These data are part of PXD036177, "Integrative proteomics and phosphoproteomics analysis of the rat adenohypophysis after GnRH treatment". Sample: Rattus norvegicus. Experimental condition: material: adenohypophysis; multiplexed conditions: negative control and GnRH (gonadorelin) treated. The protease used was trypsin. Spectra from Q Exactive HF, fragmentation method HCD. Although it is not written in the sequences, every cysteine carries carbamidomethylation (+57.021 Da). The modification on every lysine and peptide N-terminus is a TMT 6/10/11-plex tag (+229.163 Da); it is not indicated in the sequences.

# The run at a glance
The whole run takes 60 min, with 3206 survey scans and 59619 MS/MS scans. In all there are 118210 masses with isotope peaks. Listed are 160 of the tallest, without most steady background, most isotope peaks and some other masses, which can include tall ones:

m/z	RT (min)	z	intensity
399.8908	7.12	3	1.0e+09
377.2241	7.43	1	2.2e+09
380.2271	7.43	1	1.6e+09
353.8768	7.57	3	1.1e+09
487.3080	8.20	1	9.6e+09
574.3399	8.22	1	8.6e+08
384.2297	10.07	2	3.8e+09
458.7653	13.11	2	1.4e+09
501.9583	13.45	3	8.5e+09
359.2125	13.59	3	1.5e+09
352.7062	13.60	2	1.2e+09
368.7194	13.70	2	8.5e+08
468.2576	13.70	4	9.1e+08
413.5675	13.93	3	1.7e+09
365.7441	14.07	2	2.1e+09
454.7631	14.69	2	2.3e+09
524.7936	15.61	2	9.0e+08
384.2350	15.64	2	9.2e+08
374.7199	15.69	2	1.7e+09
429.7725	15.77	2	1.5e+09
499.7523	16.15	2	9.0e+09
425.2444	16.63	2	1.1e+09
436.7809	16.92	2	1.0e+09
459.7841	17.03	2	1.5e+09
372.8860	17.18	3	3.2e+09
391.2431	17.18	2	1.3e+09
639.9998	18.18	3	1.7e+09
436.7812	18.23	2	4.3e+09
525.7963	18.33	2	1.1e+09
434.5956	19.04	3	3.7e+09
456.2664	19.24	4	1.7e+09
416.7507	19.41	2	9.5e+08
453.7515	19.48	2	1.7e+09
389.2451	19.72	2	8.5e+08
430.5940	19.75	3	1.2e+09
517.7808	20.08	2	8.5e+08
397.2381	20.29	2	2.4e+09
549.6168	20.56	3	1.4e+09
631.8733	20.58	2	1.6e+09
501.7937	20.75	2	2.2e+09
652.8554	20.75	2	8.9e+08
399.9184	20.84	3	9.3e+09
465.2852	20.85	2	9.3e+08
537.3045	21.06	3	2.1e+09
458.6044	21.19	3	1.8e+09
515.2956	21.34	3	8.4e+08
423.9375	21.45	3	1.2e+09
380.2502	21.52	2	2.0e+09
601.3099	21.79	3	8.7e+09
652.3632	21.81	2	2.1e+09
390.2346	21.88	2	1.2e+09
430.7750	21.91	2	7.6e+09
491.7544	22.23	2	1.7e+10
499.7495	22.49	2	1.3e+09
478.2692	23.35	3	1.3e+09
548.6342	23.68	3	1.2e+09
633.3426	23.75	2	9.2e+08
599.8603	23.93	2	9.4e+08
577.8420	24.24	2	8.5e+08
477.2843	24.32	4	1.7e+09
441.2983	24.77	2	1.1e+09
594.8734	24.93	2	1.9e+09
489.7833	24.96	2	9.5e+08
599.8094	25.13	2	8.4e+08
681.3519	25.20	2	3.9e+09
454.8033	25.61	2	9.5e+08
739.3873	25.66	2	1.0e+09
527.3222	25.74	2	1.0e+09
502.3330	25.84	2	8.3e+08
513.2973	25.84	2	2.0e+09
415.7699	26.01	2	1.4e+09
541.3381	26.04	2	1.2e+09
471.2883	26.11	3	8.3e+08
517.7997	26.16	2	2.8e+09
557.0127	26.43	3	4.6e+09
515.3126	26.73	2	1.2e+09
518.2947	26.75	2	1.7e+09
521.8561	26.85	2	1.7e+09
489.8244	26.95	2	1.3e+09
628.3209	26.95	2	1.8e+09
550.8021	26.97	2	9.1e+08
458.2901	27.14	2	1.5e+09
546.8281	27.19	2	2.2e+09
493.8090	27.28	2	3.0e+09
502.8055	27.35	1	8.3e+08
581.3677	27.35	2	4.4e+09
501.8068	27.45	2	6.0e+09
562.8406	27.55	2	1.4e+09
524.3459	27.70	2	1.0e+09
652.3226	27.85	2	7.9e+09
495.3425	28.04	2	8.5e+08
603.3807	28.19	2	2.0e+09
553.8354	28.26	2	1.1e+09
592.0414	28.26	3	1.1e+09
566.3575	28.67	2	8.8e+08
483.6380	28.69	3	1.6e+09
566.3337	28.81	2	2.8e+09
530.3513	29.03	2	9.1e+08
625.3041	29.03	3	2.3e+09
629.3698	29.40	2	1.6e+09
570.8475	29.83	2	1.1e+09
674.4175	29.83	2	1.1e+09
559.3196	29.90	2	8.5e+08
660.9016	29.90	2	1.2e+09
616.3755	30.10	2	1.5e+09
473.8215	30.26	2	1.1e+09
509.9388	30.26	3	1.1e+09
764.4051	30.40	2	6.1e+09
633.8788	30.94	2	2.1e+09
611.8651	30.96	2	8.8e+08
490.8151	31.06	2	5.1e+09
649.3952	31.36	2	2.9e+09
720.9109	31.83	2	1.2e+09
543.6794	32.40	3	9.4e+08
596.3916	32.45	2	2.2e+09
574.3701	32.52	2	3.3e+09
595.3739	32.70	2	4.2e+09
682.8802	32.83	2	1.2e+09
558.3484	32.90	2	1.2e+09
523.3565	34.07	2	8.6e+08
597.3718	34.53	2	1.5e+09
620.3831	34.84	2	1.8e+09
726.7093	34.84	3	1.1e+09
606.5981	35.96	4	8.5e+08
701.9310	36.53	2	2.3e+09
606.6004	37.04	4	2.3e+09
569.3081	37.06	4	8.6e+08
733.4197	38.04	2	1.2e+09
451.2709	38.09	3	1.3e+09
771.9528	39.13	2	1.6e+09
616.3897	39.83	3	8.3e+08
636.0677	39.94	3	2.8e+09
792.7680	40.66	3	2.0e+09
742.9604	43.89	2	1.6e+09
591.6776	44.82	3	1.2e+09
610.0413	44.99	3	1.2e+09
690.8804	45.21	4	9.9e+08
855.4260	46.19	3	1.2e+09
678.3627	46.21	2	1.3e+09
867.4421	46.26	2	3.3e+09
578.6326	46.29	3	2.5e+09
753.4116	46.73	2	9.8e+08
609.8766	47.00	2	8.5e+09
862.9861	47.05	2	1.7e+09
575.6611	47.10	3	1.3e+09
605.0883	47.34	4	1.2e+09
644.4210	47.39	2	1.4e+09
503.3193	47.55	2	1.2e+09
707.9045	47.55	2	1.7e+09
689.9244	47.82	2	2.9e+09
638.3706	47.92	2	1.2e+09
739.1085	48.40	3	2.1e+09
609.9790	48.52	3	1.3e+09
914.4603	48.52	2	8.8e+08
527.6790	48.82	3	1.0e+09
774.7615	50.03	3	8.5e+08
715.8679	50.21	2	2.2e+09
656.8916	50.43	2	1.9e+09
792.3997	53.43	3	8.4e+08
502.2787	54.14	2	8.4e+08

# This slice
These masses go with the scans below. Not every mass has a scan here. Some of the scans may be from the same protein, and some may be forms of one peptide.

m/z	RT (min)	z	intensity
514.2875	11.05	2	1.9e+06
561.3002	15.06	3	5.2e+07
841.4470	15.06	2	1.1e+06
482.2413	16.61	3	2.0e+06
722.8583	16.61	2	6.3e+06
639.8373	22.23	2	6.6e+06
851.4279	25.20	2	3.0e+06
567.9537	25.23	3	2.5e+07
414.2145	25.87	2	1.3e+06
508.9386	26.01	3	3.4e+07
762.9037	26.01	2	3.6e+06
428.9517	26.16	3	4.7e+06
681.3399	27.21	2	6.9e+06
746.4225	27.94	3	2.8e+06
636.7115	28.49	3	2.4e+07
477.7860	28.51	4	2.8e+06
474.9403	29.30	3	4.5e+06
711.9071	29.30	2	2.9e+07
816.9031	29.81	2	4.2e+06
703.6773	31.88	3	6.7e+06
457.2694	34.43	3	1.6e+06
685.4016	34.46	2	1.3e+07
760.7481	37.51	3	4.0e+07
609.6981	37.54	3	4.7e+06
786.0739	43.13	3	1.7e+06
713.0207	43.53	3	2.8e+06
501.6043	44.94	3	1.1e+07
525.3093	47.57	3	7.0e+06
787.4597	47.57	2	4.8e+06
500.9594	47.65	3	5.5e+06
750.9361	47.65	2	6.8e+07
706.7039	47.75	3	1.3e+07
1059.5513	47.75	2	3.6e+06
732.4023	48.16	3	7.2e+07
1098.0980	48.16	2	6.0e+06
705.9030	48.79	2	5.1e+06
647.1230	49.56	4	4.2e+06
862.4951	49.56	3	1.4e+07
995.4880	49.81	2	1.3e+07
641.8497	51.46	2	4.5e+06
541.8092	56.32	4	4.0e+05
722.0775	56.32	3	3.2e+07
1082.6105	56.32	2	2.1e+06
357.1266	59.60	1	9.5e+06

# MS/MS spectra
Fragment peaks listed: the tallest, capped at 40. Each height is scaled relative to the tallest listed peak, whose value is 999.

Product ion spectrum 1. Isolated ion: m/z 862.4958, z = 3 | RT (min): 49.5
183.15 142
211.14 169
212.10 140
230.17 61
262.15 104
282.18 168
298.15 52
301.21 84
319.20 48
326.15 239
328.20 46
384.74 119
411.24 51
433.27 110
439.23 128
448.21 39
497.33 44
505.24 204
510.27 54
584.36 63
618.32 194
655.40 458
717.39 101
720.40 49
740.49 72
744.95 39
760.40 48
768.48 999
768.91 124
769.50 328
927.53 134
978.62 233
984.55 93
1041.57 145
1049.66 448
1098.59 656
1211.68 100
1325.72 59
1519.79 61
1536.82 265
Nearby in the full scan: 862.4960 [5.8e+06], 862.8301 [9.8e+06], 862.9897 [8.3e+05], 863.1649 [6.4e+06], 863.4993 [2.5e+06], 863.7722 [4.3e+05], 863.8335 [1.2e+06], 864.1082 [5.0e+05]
Best hit: APVSALPLAPNNLGGGPIVLGGESR 0.99
Source protein: Syntaxin-5 (Stx5, Q08851)
Interpreted peaks: 262.15 = y2, 448.21 = y4, 505.24 = y5, 618.32 = y6, 717.39 = y7, 927.53 = y9, 984.55 = y10, 1041.57 = y11, 1098.59 = y12, 1211.68 = y13, 1325.72 = y14, 1536.82 = y16, 768.91 = y16(2+), 301.21 = b1, 497.33 = b3, 584.36 = b4, 655.40 = b5, 768.48 = b6, 978.62 = b8, 1049.66 = b9, 1519.79 = y16-NH3, 760.40 = y16-NH3(2+), 740.49 = a6, 183.15 = internal LP-CO, 211.14 = internal LP, 212.10 = internal PN, 282.18 = internal ALP, 326.15 = internal PNN, 439.23 = internal PNNL, 230.17 = whole tag

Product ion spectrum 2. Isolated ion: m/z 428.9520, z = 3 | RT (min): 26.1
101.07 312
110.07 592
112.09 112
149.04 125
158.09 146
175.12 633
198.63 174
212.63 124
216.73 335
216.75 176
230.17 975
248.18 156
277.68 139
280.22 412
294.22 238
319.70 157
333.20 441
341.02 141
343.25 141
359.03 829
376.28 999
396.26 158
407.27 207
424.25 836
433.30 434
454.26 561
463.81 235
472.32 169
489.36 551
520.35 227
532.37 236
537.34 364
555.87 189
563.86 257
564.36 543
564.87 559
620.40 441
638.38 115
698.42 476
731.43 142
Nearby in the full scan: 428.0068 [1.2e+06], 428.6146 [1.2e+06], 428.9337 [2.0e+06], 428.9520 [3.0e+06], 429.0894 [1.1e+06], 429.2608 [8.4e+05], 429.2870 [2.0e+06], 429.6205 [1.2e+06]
Best hit: KPEILAR 0.70; alternatively KPELLAR 0.25
Source protein: Nesprin-3 (Syne3, A6JER9)
Interpreted peaks (best match): 175.12 = y1, 472.32 = y4, 698.42 = y6, 294.22 = b1(2+), 407.27 = b3(2+), 463.81 = b4(2+), 520.35 = b5(2+), 555.87 = b6(2+), 158.09 = y1-NH3, 112.09 = R-NH3 immonium, 230.17 = whole tag

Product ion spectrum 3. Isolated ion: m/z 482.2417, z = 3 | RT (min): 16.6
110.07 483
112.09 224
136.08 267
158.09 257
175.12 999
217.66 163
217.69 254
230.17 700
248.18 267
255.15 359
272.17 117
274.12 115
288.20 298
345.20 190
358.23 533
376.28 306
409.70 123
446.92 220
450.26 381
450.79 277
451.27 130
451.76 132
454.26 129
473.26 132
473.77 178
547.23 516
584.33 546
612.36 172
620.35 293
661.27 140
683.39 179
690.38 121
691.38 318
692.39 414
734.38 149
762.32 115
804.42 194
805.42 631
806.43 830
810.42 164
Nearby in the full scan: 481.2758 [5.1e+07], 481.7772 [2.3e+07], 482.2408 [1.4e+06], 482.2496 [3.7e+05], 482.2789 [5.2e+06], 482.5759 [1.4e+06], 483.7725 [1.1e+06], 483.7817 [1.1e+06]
Best hit: QPEVTNPCDR 0.99
Source protein: Prolow-density lipoprotein receptor-related protein 1 (Lrp1, G3V928)
Interpreted peaks: 175.12 = y1, 547.23 = y4, 274.12 = y4(2+), 661.27 = y5, 762.32 = y6, 358.23 = b1, 584.33 = b3, 683.39 = b4, 158.09 = y1-NH3, 112.09 = R-NH3 immonium, 230.17 = whole tag

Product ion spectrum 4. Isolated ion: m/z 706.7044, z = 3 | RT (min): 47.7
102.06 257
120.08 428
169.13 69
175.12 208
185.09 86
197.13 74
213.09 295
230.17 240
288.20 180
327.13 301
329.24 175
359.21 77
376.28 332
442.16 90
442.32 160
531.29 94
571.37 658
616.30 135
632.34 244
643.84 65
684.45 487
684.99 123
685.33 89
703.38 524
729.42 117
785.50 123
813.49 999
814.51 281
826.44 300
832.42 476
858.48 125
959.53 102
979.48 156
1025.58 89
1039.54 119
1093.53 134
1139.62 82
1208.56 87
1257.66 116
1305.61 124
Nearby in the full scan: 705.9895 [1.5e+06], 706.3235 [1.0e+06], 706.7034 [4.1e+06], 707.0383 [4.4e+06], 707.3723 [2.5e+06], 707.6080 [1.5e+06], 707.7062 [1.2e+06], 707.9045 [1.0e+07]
Best hit: VLELEPDNFEATNELR 0.99
Source protein: RNA polymerase II-associated protein 3 (Rpap3, Q68FQ7)
Interpreted peaks: 175.12 = y1, 288.20 = y2, 531.29 = y4, 632.34 = y5, 703.38 = y6, 832.42 = y7, 979.48 = y8, 1093.53 = y9, 1208.56 = y10, 1305.61 = y11, 329.24 = b1, 442.32 = b2, 571.37 = b3, 684.45 = b4, 813.49 = b5, 1025.58 = b7, 1139.62 = b8, 785.50 = a5, 185.09 = internal PD-CO, 213.09 = internal PD, 327.13 = internal PDN, 102.06 = E immonium, 120.08 = F immonium, 230.17 = whole tag

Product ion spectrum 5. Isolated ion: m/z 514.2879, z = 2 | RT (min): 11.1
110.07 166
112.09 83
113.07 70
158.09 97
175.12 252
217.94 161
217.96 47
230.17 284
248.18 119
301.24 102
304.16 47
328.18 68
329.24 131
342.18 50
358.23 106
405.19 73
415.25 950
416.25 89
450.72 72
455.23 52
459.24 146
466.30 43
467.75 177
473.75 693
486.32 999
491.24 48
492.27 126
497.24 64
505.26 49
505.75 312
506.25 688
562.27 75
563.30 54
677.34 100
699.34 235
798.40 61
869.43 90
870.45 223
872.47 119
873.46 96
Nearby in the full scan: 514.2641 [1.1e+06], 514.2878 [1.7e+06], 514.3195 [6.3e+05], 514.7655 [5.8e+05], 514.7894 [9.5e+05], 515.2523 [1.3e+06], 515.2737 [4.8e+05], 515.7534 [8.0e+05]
Best hit: VHGCLGR 0.98
Source protein: Nesprin-3 (Syne3, A6JER9)
Interpreted peaks: 175.12 = y1, 505.26 = y4, 562.27 = y5, 699.34 = y6, 329.24 = b1, 466.30 = b2, 342.18 = b4(2+), 158.09 = y1-NH3, 301.24 = a1, 110.07 = H immonium, 112.09 = R-NH3 immonium, 230.17 = whole tag

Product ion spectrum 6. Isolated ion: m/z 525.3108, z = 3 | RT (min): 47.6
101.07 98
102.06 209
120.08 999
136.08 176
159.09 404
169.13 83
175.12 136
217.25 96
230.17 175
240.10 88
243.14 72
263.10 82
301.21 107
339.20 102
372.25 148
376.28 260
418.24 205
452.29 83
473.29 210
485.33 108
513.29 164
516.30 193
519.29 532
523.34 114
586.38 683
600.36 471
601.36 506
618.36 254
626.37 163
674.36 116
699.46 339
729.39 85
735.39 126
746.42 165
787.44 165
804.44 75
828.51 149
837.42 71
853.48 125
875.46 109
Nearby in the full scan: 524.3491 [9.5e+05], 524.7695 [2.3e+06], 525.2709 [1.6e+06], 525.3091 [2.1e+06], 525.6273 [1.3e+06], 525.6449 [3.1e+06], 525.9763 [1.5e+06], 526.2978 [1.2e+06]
Best hit: AATLLEQVTGSVR 0.99
Source protein: Nesprin-3 (Syne3, A6JER9)
Interpreted peaks: 175.12 = y1, 418.24 = y4, 519.29 = y5, 618.36 = y6, 746.42 = y7, 875.46 = y8, 301.21 = b1, 372.25 = b2, 586.38 = b4, 699.46 = b5, 828.51 = b6, 729.39 = y7-NH3, 243.14 = internal LE, 101.07 = Q immonium, 102.06 = E immonium, 230.17 = whole tag

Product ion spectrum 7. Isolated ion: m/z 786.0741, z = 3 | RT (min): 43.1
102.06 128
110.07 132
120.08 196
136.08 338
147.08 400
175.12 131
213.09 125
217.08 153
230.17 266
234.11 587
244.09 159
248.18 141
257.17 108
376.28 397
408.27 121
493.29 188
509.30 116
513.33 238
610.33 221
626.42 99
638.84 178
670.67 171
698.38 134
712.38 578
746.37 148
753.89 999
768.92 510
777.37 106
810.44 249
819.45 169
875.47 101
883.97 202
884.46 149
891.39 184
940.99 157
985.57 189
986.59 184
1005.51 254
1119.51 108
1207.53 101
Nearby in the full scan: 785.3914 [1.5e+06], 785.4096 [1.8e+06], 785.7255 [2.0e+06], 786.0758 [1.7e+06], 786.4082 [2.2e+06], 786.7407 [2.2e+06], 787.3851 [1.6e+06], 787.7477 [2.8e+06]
Best hit: KIDSDSDGFLTENELSQ 0.99
Source protein: Reticulocalbin-2 (Rcn2, Q62703)
Interpreted peaks: 147.08 = y1, 234.11 = y2, 408.27 = b3(2+), 509.30 = b5(2+), 610.33 = b7(2+), 638.84 = b8(2+), 712.38 = b9(2+), 768.92 = b10(2+), 819.45 = b11(2+), 883.97 = b12(2+), 940.99 = b13(2+), 1005.51 = b14(2+), 217.08 = y2-NH3, 810.44 = b11-H2O(2+), 244.09 = internal EN, 102.06 = E immonium, 120.08 = F immonium, 230.17 = whole tag

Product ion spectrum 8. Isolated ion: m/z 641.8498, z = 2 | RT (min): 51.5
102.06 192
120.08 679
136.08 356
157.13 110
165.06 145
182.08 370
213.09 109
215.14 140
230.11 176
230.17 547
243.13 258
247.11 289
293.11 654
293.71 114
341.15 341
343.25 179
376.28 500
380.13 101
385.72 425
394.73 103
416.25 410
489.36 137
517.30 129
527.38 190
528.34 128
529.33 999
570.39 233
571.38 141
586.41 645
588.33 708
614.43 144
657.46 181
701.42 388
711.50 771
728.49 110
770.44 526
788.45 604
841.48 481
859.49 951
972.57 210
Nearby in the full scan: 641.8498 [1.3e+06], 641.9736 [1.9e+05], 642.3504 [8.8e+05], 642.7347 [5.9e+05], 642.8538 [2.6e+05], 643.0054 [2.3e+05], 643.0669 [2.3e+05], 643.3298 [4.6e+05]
Best hit: WTAISALEY 0.99
Source protein: 6-phosphogluconate dehydrogenase, decarboxylating (Pgd, P85968)
Interpreted peaks: 182.08 = y1, 416.25 = b1, 517.30 = b2, 588.33 = b3, 701.42 = b4, 788.45 = b5, 859.49 = b6, 972.57 = b7, 293.11 = y2-H2O, 770.44 = b5-H2O, 841.48 = b6-H2O, 215.14 = internal LE-CO, 243.13 = internal LE, 102.06 = E immonium, 136.08 = Y immonium, 230.17 = whole tag

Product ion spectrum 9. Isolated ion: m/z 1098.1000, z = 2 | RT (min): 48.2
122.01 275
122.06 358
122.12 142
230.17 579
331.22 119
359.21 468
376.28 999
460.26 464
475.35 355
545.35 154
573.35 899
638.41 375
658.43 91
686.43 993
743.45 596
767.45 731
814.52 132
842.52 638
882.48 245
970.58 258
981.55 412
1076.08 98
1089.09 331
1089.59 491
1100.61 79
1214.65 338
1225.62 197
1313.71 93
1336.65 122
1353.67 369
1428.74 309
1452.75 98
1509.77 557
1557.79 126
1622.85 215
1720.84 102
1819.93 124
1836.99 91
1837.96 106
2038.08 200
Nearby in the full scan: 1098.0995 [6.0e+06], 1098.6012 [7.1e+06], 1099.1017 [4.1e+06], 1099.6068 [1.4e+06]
Best hit: ETLLGVQEDVDEYVK 0.99
Source protein: Reticulocalbin-2 (Rcn2, Q62703)
Interpreted peaks: 376.28 = y1, 475.35 = y2, 638.41 = y3, 767.45 = y4, 882.48 = y5, 981.55 = y6, 1225.62 = y8, 1353.67 = y9, 1452.75 = y10, 1509.77 = y11, 1622.85 = y12, 1836.99 = y14, 359.21 = b1, 460.26 = b2, 573.35 = b3, 686.43 = b4, 743.45 = b5, 842.52 = b6, 970.58 = b7, 1214.65 = b9, 1313.71 = b10, 1428.74 = b11, 1557.79 = b12, 1720.84 = b13, 1819.93 = b14, 1336.65 = y9-NH3, 331.22 = a1, 545.35 = a3, 658.43 = a4, 814.52 = a6, 1089.09 = prec-H2O(2+), 1089.59 = prec-NH3(2+), 230.17 = whole tag

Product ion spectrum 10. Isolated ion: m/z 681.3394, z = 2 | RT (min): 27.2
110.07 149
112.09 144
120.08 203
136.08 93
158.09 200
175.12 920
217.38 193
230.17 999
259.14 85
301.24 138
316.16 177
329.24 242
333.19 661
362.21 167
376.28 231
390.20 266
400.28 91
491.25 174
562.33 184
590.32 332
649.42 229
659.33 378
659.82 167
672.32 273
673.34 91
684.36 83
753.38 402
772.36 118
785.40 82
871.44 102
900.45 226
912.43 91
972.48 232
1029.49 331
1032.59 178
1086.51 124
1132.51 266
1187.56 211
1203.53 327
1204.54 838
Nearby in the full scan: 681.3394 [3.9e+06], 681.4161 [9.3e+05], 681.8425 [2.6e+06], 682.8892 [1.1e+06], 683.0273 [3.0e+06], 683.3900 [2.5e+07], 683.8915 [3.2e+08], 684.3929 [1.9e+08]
Best hit: CTVYFEGTR 0.99
Source protein: Prolow-density lipoprotein receptor-related protein 1 (Lrp1, G3V928)
Interpreted peaks: 175.12 = y1, 333.19 = y3, 772.36 = y6, 871.44 = y7, 972.48 = y8, 390.20 = b1, 491.25 = b2, 590.32 = b3, 753.38 = b4, 900.45 = b5, 1029.49 = b6, 1086.51 = b7, 1187.56 = b8, 158.09 = y1-NH3, 259.14 = y2-NH3, 316.16 = y3-NH3, 362.21 = a1, 112.09 = R-NH3 immonium, 120.08 = F immonium, 136.08 = Y immonium, 230.17 = whole tag

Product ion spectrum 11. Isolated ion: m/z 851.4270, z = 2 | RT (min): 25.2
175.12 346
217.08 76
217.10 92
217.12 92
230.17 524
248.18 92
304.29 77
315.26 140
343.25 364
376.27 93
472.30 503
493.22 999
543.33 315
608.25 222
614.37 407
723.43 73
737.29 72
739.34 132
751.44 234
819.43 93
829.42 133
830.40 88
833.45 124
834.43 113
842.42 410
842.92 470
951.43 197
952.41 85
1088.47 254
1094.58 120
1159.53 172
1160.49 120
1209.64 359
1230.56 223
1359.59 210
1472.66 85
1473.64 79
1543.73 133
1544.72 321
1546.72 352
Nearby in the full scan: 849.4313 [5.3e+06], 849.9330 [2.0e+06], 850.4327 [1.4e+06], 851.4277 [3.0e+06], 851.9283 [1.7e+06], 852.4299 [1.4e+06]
Best hit: LEAAHTLEDCASR 0.99
Source protein: Kinesin light chain (Klc2, A0A8I5Y868)
Interpreted peaks: 175.12 = y1, 493.22 = y4, 608.25 = y5, 737.29 = y6, 951.43 = y8, 1088.47 = y9, 1159.53 = y10, 1230.56 = y11, 1359.59 = y12, 343.25 = b1, 472.30 = b2, 543.33 = b3, 614.37 = b4, 751.44 = b5, 1209.64 = b9, 315.26 = a1, 842.42 = prec-H2O(2+), 842.92 = prec-NH3(2+), 230.17 = whole tag

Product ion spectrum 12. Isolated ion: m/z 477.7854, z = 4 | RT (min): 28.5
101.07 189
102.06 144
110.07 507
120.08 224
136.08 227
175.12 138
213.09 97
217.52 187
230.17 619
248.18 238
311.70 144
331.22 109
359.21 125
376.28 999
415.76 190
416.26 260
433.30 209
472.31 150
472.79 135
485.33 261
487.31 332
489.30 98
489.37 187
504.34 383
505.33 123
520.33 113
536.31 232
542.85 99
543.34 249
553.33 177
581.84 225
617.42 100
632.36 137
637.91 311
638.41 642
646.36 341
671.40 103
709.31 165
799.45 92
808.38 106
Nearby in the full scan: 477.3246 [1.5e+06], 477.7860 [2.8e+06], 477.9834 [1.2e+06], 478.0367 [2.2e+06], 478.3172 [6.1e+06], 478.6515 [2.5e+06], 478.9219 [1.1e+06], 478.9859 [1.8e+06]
Best hit: KNEFQGELQK 0.99
Source protein: Golgi membrane protein 1 (Golm1, A0ABK0M4C4)
Interpreted peaks: 376.28 = y1, 504.34 = y2, 617.42 = y3, 415.76 = b3(2+), 489.30 = b4(2+), 553.33 = b5(2+), 581.84 = b6(2+), 646.36 = b7(2+), 487.31 = y2-NH3, 101.07 = Q immonium, 102.06 = E immonium, 120.08 = F immonium, 230.17 = whole tag

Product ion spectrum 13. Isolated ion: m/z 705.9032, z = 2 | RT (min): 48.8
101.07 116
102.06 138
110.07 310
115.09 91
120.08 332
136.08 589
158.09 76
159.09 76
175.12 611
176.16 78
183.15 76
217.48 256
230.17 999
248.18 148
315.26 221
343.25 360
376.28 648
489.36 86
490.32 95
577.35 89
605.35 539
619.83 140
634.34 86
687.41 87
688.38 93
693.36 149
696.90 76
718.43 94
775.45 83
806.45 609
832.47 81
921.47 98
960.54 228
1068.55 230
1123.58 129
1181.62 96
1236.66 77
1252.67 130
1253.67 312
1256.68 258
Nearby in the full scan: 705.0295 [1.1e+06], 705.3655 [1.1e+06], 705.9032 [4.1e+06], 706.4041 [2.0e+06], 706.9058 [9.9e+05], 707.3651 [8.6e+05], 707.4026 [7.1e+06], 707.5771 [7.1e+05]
Best hit: LFDLGGQYLR 0.99
Source protein: Poly(U)-binding-splicing factor PUF60 (Puf60, Q9WV25)
Interpreted peaks: 175.12 = y1, 693.36 = y6, 806.45 = y7, 921.47 = y8, 1068.55 = y9, 343.25 = b1, 490.32 = b2, 605.35 = b3, 718.43 = b4, 775.45 = b5, 832.47 = b6, 960.54 = b7, 1123.58 = b8, 1236.66 = b9, 158.09 = y1-NH3, 315.26 = a1, 577.35 = a3, 696.90 = prec-H2O(2+), 101.07 = Q immonium, 120.08 = F immonium, 136.08 = Y immonium, 230.17 = whole tag

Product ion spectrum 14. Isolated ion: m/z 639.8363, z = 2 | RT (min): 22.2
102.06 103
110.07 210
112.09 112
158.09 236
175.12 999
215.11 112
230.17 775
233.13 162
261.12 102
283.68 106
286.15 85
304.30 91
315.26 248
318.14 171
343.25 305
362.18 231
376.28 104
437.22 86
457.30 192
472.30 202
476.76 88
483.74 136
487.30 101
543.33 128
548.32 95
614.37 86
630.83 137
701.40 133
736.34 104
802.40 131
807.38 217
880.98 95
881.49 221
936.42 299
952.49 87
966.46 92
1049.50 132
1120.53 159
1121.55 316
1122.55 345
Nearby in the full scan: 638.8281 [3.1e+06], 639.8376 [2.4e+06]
Best hit: IEAASMSGAGR 0.99
Source protein: Prolow-density lipoprotein receptor-related protein 1 (Lrp1, G3V928)
Interpreted peaks: 175.12 = y1, 736.34 = y8, 807.38 = y9, 936.42 = y10, 343.25 = b1, 472.30 = b2, 543.33 = b3, 614.37 = b4, 701.40 = b5, 158.09 = y1-NH3, 215.11 = y2-NH3, 286.15 = y3-NH3, 315.26 = a1, 630.83 = prec-H2O(2+), 102.06 = E immonium, 112.09 = R-NH3 immonium, 230.17 = whole tag

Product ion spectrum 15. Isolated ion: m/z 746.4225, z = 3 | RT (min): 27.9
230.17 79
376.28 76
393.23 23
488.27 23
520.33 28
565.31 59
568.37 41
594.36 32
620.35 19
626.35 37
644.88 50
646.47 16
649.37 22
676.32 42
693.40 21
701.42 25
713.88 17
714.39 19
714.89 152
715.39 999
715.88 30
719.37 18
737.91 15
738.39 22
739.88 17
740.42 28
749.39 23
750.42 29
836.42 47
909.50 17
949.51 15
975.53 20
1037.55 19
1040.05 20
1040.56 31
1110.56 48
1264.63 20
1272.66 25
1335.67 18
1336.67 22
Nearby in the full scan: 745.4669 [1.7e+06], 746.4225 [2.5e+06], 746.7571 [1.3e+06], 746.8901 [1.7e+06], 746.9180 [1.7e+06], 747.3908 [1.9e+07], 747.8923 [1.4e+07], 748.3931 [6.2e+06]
Best hit: KLETQETLSEEDK 0.90
Source protein: Bromodomain adjacent to zinc finger domain, 2A (Baz2a, A0ABK0LBX1)
Interpreted peaks: 376.28 = y1, 620.35 = y3, 749.39 = y4, 836.42 = y5, 949.51 = y6, 594.36 = b6(2+), 644.88 = b7(2+), 701.42 = b8(2+), 740.42 = prec-H2O(3+), 230.17 = whole tag

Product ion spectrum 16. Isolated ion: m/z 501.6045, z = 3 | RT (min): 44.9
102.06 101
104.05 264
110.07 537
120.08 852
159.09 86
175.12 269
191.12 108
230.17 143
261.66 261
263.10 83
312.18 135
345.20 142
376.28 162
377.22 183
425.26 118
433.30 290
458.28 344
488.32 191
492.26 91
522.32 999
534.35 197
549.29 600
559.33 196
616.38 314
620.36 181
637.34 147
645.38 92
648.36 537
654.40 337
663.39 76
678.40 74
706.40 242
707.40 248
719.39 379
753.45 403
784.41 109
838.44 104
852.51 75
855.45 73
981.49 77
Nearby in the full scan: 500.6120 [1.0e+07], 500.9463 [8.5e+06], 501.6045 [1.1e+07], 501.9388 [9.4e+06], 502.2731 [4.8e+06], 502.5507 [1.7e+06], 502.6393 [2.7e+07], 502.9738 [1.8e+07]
Best hit: DFGVAFDPLHR 0.99
Source protein: Nesprin-3 (Syne3, A6JER9)
Interpreted peaks: 175.12 = y1, 312.18 = y2, 425.26 = y3, 522.32 = y4, 261.66 = y4(2+), 637.34 = y5, 784.41 = y6, 855.45 = y7, 345.20 = b1, 492.26 = b2, 549.29 = b3, 648.36 = b4, 719.39 = b5, 981.49 = b7, 620.36 = a4, 263.10 = internal FD, 110.07 = H immonium, 120.08 = F immonium, 230.17 = whole tag
Another precursor seems to contribute: LESFMETGK (3+), giving 376.28 = y1, 433.30 = y2, 534.35 = y3, 559.33 = b3, 663.39 = y4, 706.40 = b4

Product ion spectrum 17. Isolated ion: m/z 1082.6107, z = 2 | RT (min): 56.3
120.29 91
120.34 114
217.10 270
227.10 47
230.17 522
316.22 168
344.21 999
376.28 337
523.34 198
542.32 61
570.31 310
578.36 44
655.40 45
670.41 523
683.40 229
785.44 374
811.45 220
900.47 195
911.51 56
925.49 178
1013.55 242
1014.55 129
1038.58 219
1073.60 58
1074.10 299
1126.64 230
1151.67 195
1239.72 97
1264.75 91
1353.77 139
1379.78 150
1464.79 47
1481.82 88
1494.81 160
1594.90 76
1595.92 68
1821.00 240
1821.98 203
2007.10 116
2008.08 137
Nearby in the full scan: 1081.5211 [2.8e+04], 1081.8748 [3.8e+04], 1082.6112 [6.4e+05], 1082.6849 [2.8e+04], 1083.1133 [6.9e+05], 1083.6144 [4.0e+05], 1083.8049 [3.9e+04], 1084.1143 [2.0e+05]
Best hit: NPELQNLLLDDFFK 0.99
Source protein: 6-phosphogluconate dehydrogenase, decarboxylating (Pgd, P85968)
Interpreted peaks: 376.28 = y1, 523.34 = y2, 670.41 = y3, 785.44 = y4, 900.47 = y5, 1013.55 = y6, 1126.64 = y7, 1239.72 = y8, 1353.77 = y9, 1481.82 = y10, 1594.90 = y11, 1821.00 = y13, 344.21 = b1, 570.31 = b3, 683.40 = b4, 811.45 = b5, 925.49 = b6, 1038.58 = b7, 1151.67 = b8, 1264.75 = b9, 1379.78 = b10, 1494.81 = b11, 1464.79 = y10-NH3, 316.22 = a1, 542.32 = a3, 655.40 = a4, 1073.60 = prec-H2O(2+), 1074.10 = prec-NH3(2+), 227.10 = internal PE, 230.17 = whole tag

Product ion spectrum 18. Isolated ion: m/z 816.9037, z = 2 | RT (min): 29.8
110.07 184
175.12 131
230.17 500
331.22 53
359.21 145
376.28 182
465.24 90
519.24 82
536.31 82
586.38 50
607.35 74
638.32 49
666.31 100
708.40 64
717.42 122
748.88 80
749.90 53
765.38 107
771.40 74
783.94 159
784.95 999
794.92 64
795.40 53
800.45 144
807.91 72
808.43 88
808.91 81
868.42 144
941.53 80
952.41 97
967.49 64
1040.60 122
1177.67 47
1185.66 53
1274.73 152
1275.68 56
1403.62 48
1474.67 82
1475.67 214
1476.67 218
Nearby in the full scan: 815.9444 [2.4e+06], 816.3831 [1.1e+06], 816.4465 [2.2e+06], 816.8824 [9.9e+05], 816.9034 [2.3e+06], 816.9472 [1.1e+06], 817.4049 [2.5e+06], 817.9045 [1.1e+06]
Best hit: ECFVCTACK 0.99
Source protein: Four and a half LIM domains protein 2 (Fhl2, O35115)
Interpreted peaks: 376.28 = y1, 536.31 = y2, 607.35 = y3, 708.40 = y4, 868.42 = y5, 967.49 = y6, 359.21 = b1, 519.24 = b2, 666.31 = b3, 765.38 = b4, 331.22 = a1, 638.32 = a3, 807.91 = prec-H2O(2+), 230.17 = whole tag

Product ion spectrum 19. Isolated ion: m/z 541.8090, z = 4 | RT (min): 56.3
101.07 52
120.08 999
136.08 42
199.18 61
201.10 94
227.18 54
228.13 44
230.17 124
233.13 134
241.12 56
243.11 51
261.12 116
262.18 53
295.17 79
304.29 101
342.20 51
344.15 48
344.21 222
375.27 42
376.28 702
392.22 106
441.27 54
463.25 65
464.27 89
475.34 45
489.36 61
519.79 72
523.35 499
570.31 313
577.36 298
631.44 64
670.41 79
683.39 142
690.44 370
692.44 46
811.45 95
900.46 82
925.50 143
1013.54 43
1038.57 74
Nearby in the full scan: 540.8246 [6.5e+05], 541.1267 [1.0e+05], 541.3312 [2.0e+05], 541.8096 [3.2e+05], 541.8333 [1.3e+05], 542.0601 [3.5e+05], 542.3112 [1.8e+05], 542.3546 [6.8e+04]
The same neutral mass as scan 17, at another charge and at about the same time. The peaks in common include scan 17's b5, b6, b7, y1, y2, y3, y5 and y6.
Best hit: NPELQNLLLDDFFK 0.99
Source protein: 6-phosphogluconate dehydrogenase, decarboxylating (Pgd, P85968)
Interpreted peaks: 376.28 = y1, 523.35 = y2, 262.18 = y2(2+), 670.41 = y3, 900.46 = y5, 1013.54 = y6, 344.21 = b1, 441.27 = b2, 570.31 = b3, 683.39 = b4, 811.45 = b5, 925.50 = b6, 1038.57 = b7, 199.18 = internal LL-CO, 227.18 = internal LL, 243.11 = internal QN, 342.20 = internal LLD, 344.15 = internal LDD, 101.07 = Q immonium, 120.08 = F immonium, 230.17 = whole tag

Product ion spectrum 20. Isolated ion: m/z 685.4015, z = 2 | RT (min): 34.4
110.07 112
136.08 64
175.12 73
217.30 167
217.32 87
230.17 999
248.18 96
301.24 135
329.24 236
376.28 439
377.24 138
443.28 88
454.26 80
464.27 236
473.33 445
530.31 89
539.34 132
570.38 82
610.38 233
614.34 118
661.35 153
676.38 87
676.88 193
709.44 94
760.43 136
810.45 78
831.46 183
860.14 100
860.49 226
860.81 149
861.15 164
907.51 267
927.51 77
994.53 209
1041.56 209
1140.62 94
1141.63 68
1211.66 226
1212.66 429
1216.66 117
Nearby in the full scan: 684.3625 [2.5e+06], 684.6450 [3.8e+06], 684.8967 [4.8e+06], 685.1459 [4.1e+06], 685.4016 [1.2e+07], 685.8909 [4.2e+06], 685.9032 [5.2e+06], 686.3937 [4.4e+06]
Best hit: VNSMVAYK 0.99
Source protein: Mitotic spindle assembly checkpoint protein MAD2A (Mad2l1, A6KF36)
Interpreted peaks: 376.28 = y1, 539.34 = y2, 610.38 = y3, 709.44 = y4, 927.51 = y6, 1041.56 = y7, 329.24 = b1, 443.28 = b2, 530.31 = b3, 661.35 = b4, 760.43 = b5, 831.46 = b6, 994.53 = b7, 301.24 = a1, 676.38 = prec-H2O(2+), 676.88 = prec-NH3(2+), 136.08 = Y immonium, 230.17 = whole tag

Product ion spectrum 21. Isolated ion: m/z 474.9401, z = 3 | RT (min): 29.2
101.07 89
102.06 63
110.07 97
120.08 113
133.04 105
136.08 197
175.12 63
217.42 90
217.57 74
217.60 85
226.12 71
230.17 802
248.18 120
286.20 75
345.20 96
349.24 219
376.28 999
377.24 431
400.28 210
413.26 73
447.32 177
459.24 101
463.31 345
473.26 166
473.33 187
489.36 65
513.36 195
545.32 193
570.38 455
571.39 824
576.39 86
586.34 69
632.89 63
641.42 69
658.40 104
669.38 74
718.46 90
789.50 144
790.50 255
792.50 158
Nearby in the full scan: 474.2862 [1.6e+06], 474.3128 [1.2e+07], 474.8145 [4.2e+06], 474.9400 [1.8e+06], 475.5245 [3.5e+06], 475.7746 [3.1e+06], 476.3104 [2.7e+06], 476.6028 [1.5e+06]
Best hit: DQITCISK 0.99
Source protein: Prolow-density lipoprotein receptor-related protein 1 (Lrp1, G3V928)
Interpreted peaks: 376.28 = y1, 463.31 = y2, 576.39 = y3, 345.20 = b1, 473.26 = b2, 586.34 = b3, 669.38 = b4-H2O, 101.07 = Q immonium, 133.04 = C(cam) immonium, 230.17 = whole tag

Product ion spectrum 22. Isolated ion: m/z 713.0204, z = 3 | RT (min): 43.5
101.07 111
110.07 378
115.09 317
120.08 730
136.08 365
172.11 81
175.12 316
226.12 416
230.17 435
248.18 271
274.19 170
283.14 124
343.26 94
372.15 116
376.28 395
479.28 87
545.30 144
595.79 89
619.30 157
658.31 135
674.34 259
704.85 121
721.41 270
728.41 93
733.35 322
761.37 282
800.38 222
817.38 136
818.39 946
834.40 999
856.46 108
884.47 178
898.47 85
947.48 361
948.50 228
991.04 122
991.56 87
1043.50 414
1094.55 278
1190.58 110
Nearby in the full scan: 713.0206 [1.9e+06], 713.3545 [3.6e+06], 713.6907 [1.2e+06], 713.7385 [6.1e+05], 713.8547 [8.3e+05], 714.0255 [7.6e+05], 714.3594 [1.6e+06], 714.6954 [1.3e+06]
Best hit: WEESGPQFITNSEEVR 0.99
Source protein: Mitotic spindle assembly checkpoint protein MAD2A (Mad2l1, A6KF36)
Interpreted peaks: 175.12 = y1, 274.19 = y2, 619.30 = y5, 733.35 = y6, 834.40 = y7, 947.48 = y8, 1094.55 = y9, 545.30 = b2, 674.34 = b3, 761.37 = b4, 818.39 = b5, 1043.50 = b7, 1190.58 = b8, 817.38 = y7-NH3, 800.38 = b5-H2O, 226.12 = internal PQ, 283.14 = internal GPQ, 101.07 = Q immonium, 120.08 = F immonium, 230.17 = whole tag

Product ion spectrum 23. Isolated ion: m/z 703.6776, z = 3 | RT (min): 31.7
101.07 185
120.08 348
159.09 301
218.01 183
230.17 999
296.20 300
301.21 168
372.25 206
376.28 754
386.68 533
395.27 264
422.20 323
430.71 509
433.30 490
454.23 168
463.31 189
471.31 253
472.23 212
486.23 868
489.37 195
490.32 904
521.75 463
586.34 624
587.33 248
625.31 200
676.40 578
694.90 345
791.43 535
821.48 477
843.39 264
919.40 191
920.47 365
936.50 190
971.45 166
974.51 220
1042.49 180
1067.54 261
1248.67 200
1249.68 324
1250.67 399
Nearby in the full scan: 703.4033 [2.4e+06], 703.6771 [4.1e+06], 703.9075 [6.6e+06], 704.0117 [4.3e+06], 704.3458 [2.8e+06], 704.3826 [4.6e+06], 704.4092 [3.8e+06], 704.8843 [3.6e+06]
Best hit: HEEM[Oxidation]AQAFEDWNK 0.99
Source protein: 6-phosphogluconate dehydrogenase, decarboxylating (Pgd, P85968)
Interpreted peaks: 376.28 = y1, 490.32 = y2, 676.40 = y3, 791.43 = y4, 920.47 = y5, 1067.54 = y6, 625.31 = b3, 386.68 = b4(2+), 843.39 = b5, 422.20 = b5(2+), 971.45 = b6, 486.23 = b6(2+), 1042.49 = b7, 521.75 = b7(2+), 101.07 = Q immonium, 120.08 = F immonium, 159.09 = W immonium, 230.17 = whole tag

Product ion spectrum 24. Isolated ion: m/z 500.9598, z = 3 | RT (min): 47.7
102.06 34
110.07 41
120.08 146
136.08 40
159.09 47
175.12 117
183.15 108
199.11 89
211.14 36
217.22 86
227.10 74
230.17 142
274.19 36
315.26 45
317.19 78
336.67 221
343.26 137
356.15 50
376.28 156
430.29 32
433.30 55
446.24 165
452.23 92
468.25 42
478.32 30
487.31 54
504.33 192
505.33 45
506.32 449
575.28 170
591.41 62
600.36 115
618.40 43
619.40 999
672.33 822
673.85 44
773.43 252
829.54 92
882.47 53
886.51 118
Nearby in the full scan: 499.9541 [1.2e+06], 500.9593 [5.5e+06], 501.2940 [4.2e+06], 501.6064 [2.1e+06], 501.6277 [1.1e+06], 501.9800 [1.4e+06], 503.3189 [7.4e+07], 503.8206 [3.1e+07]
Best hit: IYIPLPEEAAR 0.99
Source protein: Vacuolar protein sorting-associated protein 4A (Vps4a, Q793F9)
Interpreted peaks: 175.12 = y1, 317.19 = y3, 446.24 = y4, 575.28 = y5, 672.33 = y6, 336.67 = y6(2+), 882.47 = y8, 343.26 = b1, 506.32 = b2, 619.40 = b3, 829.54 = b5, 315.26 = a1, 478.32 = a2, 591.41 = a3, 183.15 = internal IP-CO, 199.11 = internal PE-CO, 211.14 = internal IP, 227.10 = internal PE, 356.15 = internal PEE, 102.06 = E immonium, 136.08 = Y immonium, 230.17 = whole tag

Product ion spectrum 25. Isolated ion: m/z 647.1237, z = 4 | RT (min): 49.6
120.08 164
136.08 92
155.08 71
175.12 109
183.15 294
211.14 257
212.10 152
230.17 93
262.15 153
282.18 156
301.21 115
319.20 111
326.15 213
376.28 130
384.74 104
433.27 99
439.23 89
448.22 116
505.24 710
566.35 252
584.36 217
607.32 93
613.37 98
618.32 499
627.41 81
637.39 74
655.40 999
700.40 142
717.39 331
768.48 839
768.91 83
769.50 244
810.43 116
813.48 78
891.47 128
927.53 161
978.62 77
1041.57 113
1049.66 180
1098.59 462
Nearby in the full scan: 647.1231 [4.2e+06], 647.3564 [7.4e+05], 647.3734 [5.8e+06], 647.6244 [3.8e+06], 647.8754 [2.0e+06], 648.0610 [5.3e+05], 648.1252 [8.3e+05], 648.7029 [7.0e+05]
The same neutral mass as scan 1, in a different charge state and at about the same time. Shared peaks include that scan's y4, y5, y6, y7, y9, y11, y12 and y16(2+).
Best hit: APVSALPLAPNNLGGGPIVLGGESR 0.99
Source protein: Syntaxin-5 (Stx5, Q08851)
Interpreted peaks: 175.12 = y1, 262.15 = y2, 448.22 = y4, 505.24 = y5, 618.32 = y6, 717.39 = y7, 927.53 = y9, 1041.57 = y11, 1098.59 = y12, 768.91 = y16(2+), 301.21 = b1, 584.36 = b4, 655.40 = b5, 768.48 = b6, 978.62 = b8, 1049.66 = b9, 566.35 = b4-H2O, 637.39 = b5-H2O, 155.08 = internal GP, 183.15 = internal LP-CO, 211.14 = internal LP, 212.10 = internal PN, 282.18 = internal ALP, 326.15 = internal PNN, 439.23 = internal PNNL, 607.32 = internal PLAPNN, 230.17 = whole tag

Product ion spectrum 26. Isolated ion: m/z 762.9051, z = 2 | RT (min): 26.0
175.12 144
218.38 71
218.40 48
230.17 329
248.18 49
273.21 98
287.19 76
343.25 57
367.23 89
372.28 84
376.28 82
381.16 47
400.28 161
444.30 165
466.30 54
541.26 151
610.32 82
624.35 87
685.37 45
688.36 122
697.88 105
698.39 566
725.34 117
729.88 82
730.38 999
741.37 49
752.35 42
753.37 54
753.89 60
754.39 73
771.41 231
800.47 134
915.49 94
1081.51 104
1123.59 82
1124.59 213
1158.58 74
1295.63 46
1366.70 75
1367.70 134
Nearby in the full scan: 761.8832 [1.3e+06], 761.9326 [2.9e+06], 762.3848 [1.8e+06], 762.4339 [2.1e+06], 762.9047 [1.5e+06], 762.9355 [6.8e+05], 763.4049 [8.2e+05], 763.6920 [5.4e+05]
Best hit: HQDDLQDVIGR 0.99
Source protein: Deoxyribonuclease TATDN1 (Tatdn1, A0A8I6AHP3)
Interpreted peaks: 175.12 = y1, 444.30 = y4, 800.47 = y7, 915.49 = y8, 1158.58 = y10, 367.23 = b1, 610.32 = b3, 725.34 = b4, 1081.51 = b7, 541.26 = b7(2+), 753.89 = prec-H2O(2+), 754.39 = prec-NH3(2+), 230.17 = whole tag

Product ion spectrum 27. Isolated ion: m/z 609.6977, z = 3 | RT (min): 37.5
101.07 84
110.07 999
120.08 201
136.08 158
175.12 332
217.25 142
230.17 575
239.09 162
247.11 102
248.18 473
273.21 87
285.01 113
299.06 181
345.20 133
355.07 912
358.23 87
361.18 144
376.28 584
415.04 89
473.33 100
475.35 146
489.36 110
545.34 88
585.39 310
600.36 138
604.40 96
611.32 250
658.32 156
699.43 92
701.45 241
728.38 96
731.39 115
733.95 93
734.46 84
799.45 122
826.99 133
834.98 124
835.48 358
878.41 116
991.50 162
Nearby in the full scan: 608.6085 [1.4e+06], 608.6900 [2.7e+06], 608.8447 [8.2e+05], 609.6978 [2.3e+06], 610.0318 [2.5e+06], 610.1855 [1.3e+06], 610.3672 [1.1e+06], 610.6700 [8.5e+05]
Best hit: DIAAVIKPAEGER 0.99
Source protein: RNA polymerase II-associated protein 3 (Rpap3, Q68FQ7)
Interpreted peaks: 175.12 = y1, 361.18 = y3, 658.32 = y6, 345.20 = b1, 600.36 = b4, 699.43 = b5, 585.39 = b7(2+), 733.95 = b10(2+), 826.99 = b12(2+), 230.17 = whole tag

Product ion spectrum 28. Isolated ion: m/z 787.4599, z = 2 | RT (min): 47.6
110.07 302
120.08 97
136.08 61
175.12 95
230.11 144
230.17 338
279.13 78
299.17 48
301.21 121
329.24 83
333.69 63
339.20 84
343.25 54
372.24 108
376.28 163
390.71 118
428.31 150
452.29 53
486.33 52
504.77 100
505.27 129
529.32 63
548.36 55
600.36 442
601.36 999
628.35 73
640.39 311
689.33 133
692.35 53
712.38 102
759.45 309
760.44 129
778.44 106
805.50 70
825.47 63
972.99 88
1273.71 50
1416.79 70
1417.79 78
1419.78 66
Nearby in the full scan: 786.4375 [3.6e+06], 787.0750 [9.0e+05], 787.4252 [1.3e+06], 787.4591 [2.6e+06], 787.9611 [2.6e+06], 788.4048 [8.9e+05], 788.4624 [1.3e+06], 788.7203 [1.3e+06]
Same neutral mass as scan 6, in a different charge state and at about the same time. The peaks in common include that scan's b1, b2 and y1.
Best hit: AATLLEQVTGSVR 0.90
Source protein: Nesprin-3 (Syne3, A6JER9)
Interpreted peaks: 175.12 = y1, 1273.71 = y12, 301.21 = b1, 372.24 = b2, 600.36 = y6-H2O, 628.35 = y12-H2O(2+), 230.17 = whole tag

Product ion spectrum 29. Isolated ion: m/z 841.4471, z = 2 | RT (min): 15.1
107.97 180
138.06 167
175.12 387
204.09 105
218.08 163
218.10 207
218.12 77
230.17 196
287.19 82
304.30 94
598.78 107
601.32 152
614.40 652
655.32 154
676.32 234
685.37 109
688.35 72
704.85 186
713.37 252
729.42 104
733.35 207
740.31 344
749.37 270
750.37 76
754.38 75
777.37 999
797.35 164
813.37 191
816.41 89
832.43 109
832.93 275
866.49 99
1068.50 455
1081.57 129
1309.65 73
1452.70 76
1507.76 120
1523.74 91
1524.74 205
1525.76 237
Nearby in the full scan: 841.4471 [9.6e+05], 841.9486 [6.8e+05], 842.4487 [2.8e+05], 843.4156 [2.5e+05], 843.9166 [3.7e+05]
Best hit: GGQESQHDQLVVR 0.99
Source protein: Golgi membrane protein 1 (Golm1, A0ABK0M4C4)
Interpreted peaks: 175.12 = y1, 614.40 = y5, 729.42 = y6, 866.49 = y7, 1081.57 = y9, 287.19 = b1, 601.32 = b4, 688.35 = b5, 816.41 = b6, 1068.50 = b8, 598.78 = b9(2+), 1309.65 = b10, 655.32 = b10(2+), 704.85 = b11(2+), 1507.76 = b12, 754.38 = b12(2+), 832.43 = prec-H2O(2+), 832.93 = prec-NH3(2+), 230.17 = whole tag

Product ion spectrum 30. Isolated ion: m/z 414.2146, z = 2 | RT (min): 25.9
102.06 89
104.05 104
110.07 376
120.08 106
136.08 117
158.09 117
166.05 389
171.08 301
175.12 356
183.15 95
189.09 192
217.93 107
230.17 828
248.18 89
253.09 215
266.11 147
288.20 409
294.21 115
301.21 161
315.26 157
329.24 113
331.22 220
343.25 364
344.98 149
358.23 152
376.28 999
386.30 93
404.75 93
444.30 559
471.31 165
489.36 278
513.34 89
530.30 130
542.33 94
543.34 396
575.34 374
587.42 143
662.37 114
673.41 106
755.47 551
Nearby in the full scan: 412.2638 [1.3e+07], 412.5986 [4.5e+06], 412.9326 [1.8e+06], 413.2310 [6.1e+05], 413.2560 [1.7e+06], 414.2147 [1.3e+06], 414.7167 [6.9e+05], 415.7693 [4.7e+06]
Best hit: none found

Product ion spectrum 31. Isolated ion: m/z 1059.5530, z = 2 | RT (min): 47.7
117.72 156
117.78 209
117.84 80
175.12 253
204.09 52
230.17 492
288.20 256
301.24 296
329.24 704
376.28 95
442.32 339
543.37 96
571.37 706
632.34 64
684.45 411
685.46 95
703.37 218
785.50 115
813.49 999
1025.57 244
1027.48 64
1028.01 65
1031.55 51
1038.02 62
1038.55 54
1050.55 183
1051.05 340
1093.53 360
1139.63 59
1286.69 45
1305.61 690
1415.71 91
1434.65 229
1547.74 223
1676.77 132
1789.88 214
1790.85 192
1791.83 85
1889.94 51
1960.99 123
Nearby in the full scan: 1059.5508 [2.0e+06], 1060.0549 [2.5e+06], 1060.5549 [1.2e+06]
The same neutral mass as scan 4, in a different charge state and at about the same time. Shared peaks include scan 4's b5, b7, y1, y2, y5, y6, y9 and y11.
Best hit: VLELEPDNFEATNELR 0.99
Source protein: RNA polymerase II-associated protein 3 (Rpap3, Q68FQ7)
Interpreted peaks: 175.12 = y1, 288.20 = y2, 632.34 = y5, 703.37 = y6, 1093.53 = y9, 1305.61 = y11, 1434.65 = y12, 1547.74 = y13, 1676.77 = y14, 329.24 = b1, 442.32 = b2, 571.37 = b3, 684.45 = b4, 813.49 = b5, 1025.57 = b7, 1286.69 = b9, 301.24 = a1, 543.37 = a3, 785.50 = a5, 1050.55 = prec-H2O(2+), 1051.05 = prec-NH3(2+), 230.17 = whole tag

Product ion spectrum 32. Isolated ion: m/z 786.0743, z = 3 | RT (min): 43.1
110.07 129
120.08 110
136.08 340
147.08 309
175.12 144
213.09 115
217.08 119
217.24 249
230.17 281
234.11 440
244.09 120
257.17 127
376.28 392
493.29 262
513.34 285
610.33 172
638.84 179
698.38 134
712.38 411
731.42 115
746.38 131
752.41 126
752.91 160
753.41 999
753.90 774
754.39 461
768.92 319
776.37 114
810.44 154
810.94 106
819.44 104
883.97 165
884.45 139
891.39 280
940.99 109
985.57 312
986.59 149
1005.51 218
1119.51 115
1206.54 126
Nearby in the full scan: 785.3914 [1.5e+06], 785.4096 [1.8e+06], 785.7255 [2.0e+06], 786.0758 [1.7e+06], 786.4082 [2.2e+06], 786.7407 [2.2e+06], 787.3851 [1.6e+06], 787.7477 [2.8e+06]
Same precursor as scan 7 and at about the same time. Recurring here: scan 7's b9(2+), b10(2+), b11(2+), b12(2+), b13(2+), b14(2+), y1 and y2.
Best hit: KIDSDSDGFLTENELSQ 0.99
Source protein: Reticulocalbin-2 (Rcn2, Q62703)
Interpreted peaks: 147.08 = y1, 234.11 = y2, 610.33 = b7(2+), 638.84 = b8(2+), 712.38 = b9(2+), 768.92 = b10(2+), 819.44 = b11(2+), 883.97 = b12(2+), 940.99 = b13(2+), 1005.51 = b14(2+), 217.08 = y2-NH3, 810.44 = b11-H2O(2+), 810.94 = b11-NH3(2+), 120.08 = F immonium, 230.17 = whole tag

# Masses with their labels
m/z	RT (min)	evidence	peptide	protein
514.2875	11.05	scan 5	VHGCLGR	Syne3
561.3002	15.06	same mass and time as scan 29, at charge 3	GGQESQHDQLVVR	Golm1
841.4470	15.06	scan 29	GGQESQHDQLVVR	Golm1
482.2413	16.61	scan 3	QPEVTNPCDR	Lrp1
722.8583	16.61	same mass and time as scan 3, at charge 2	QPEVTNPCDR	Lrp1
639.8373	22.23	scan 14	IEAASMSGAGR	Lrp1
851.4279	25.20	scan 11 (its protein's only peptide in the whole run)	LEAAHTLEDCASR	Klc2 (rests on one peptide)
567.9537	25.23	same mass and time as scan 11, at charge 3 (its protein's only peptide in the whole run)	LEAAHTLEDCASR	Klc2 (rests on one peptide)
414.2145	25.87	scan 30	no label	-
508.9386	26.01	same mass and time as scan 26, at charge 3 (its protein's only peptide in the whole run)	HQDDLQDVIGR	Tatdn1 (rests on one peptide)
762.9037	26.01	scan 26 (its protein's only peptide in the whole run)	HQDDLQDVIGR	Tatdn1 (rests on one peptide)
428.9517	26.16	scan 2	KPEILAR (I or L uncertain)	Syne3
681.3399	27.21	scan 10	CTVYFEGTR	Lrp1
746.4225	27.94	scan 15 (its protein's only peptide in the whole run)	KLETQETLSEEDK	Baz2a (rests on one peptide)
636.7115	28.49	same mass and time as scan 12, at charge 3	KNEFQGELQK	Golm1
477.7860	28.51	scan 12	KNEFQGELQK	Golm1
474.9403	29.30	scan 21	DQITCISK	Lrp1
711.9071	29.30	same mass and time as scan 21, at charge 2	DQITCISK	Lrp1
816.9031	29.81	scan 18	ECFVCTACK	Fhl2
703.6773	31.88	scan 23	HEEM[Oxidation]AQAFEDWNK	Pgd
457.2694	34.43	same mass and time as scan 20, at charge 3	VNSMVAYK	Mad2l1
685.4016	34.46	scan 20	VNSMVAYK	Mad2l1
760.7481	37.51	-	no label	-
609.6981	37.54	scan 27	DIAAVIKPAEGER	Rpap3
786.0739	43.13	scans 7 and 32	KIDSDSDGFLTENELSQ	Rcn2
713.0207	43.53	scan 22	WEESGPQFITNSEEVR	Mad2l1
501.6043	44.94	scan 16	DFGVAFDPLHR	Syne3
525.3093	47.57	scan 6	AATLLEQVTGSVR	Syne3
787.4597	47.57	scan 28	AATLLEQVTGSVR	Syne3
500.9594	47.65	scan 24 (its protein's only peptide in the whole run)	IYIPLPEEAAR	Vps4a (rests on one peptide)
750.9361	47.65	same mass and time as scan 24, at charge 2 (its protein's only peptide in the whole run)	IYIPLPEEAAR	Vps4a (rests on one peptide)
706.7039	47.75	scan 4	VLELEPDNFEATNELR	Rpap3
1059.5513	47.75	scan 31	VLELEPDNFEATNELR	Rpap3
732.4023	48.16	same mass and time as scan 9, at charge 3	ETLLGVQEDVDEYVK	Rcn2
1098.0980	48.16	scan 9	ETLLGVQEDVDEYVK	Rcn2
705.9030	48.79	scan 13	LFDLGGQYLR	Puf60
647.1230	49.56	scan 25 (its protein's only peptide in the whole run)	APVSALPLAPNNLGGGPIVLGGESR	Stx5 (rests on one peptide)
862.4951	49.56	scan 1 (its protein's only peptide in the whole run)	APVSALPLAPNNLGGGPIVLGGESR	Stx5 (rests on one peptide)
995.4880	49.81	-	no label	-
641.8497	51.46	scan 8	WTAISALEY	Pgd
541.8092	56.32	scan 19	NPELQNLLLDDFFK	Pgd
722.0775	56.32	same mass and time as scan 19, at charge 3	NPELQNLLLDDFFK	Pgd
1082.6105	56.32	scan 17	NPELQNLLLDDFFK	Pgd
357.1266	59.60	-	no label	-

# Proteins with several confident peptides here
- Scans 2, 5, 6, 16 and 28: 4 peptides of Nesprin-3 (Syne3, A6JER9). These scans cover residues 80-86, 243-249, 514-526 and 551-561 of its 976 residues.
- Scans 3, 10, 14 and 21: 4 peptides of Prolow-density lipoprotein receptor-related protein 1 (Lrp1, G3V928). These scans cover residues 37-44, 1414-1424, 4145-4154 and 4331-4339 of its 4545 residues.
- Scans 4, 27 and 31: 2 peptides of RNA polymerase II-associated protein 3 (Rpap3, Q68FQ7). These scans cover residues 227-242 and 258-270 of its 659 residues.
- Scans 7, 9 and 32: 2 peptides of Reticulocalbin-2 (Rcn2, Q62703). These scans cover residues 45-59 and 75-91 of its 320 residues.
- Scans 8, 17, 19 and 23: 3 peptides of 6-phosphogluconate dehydrogenase, decarboxylating (Pgd, P85968). These scans cover residues 213-225, 266-274 and 383-396 of its 483 residues.
- Scans 12 and 29: 2 peptides of Golgi membrane protein 1 (Golm1, A0ABK0M4C4). These scans cover residues 143-152 and 386-398 of its 559 residues.
- Scans 20 and 22: 2 peptides of Mitotic spindle assembly checkpoint protein MAD2A (Mad2l1, A6KF36). These scans cover residues 167-182 and 193-200 of its 205 residues.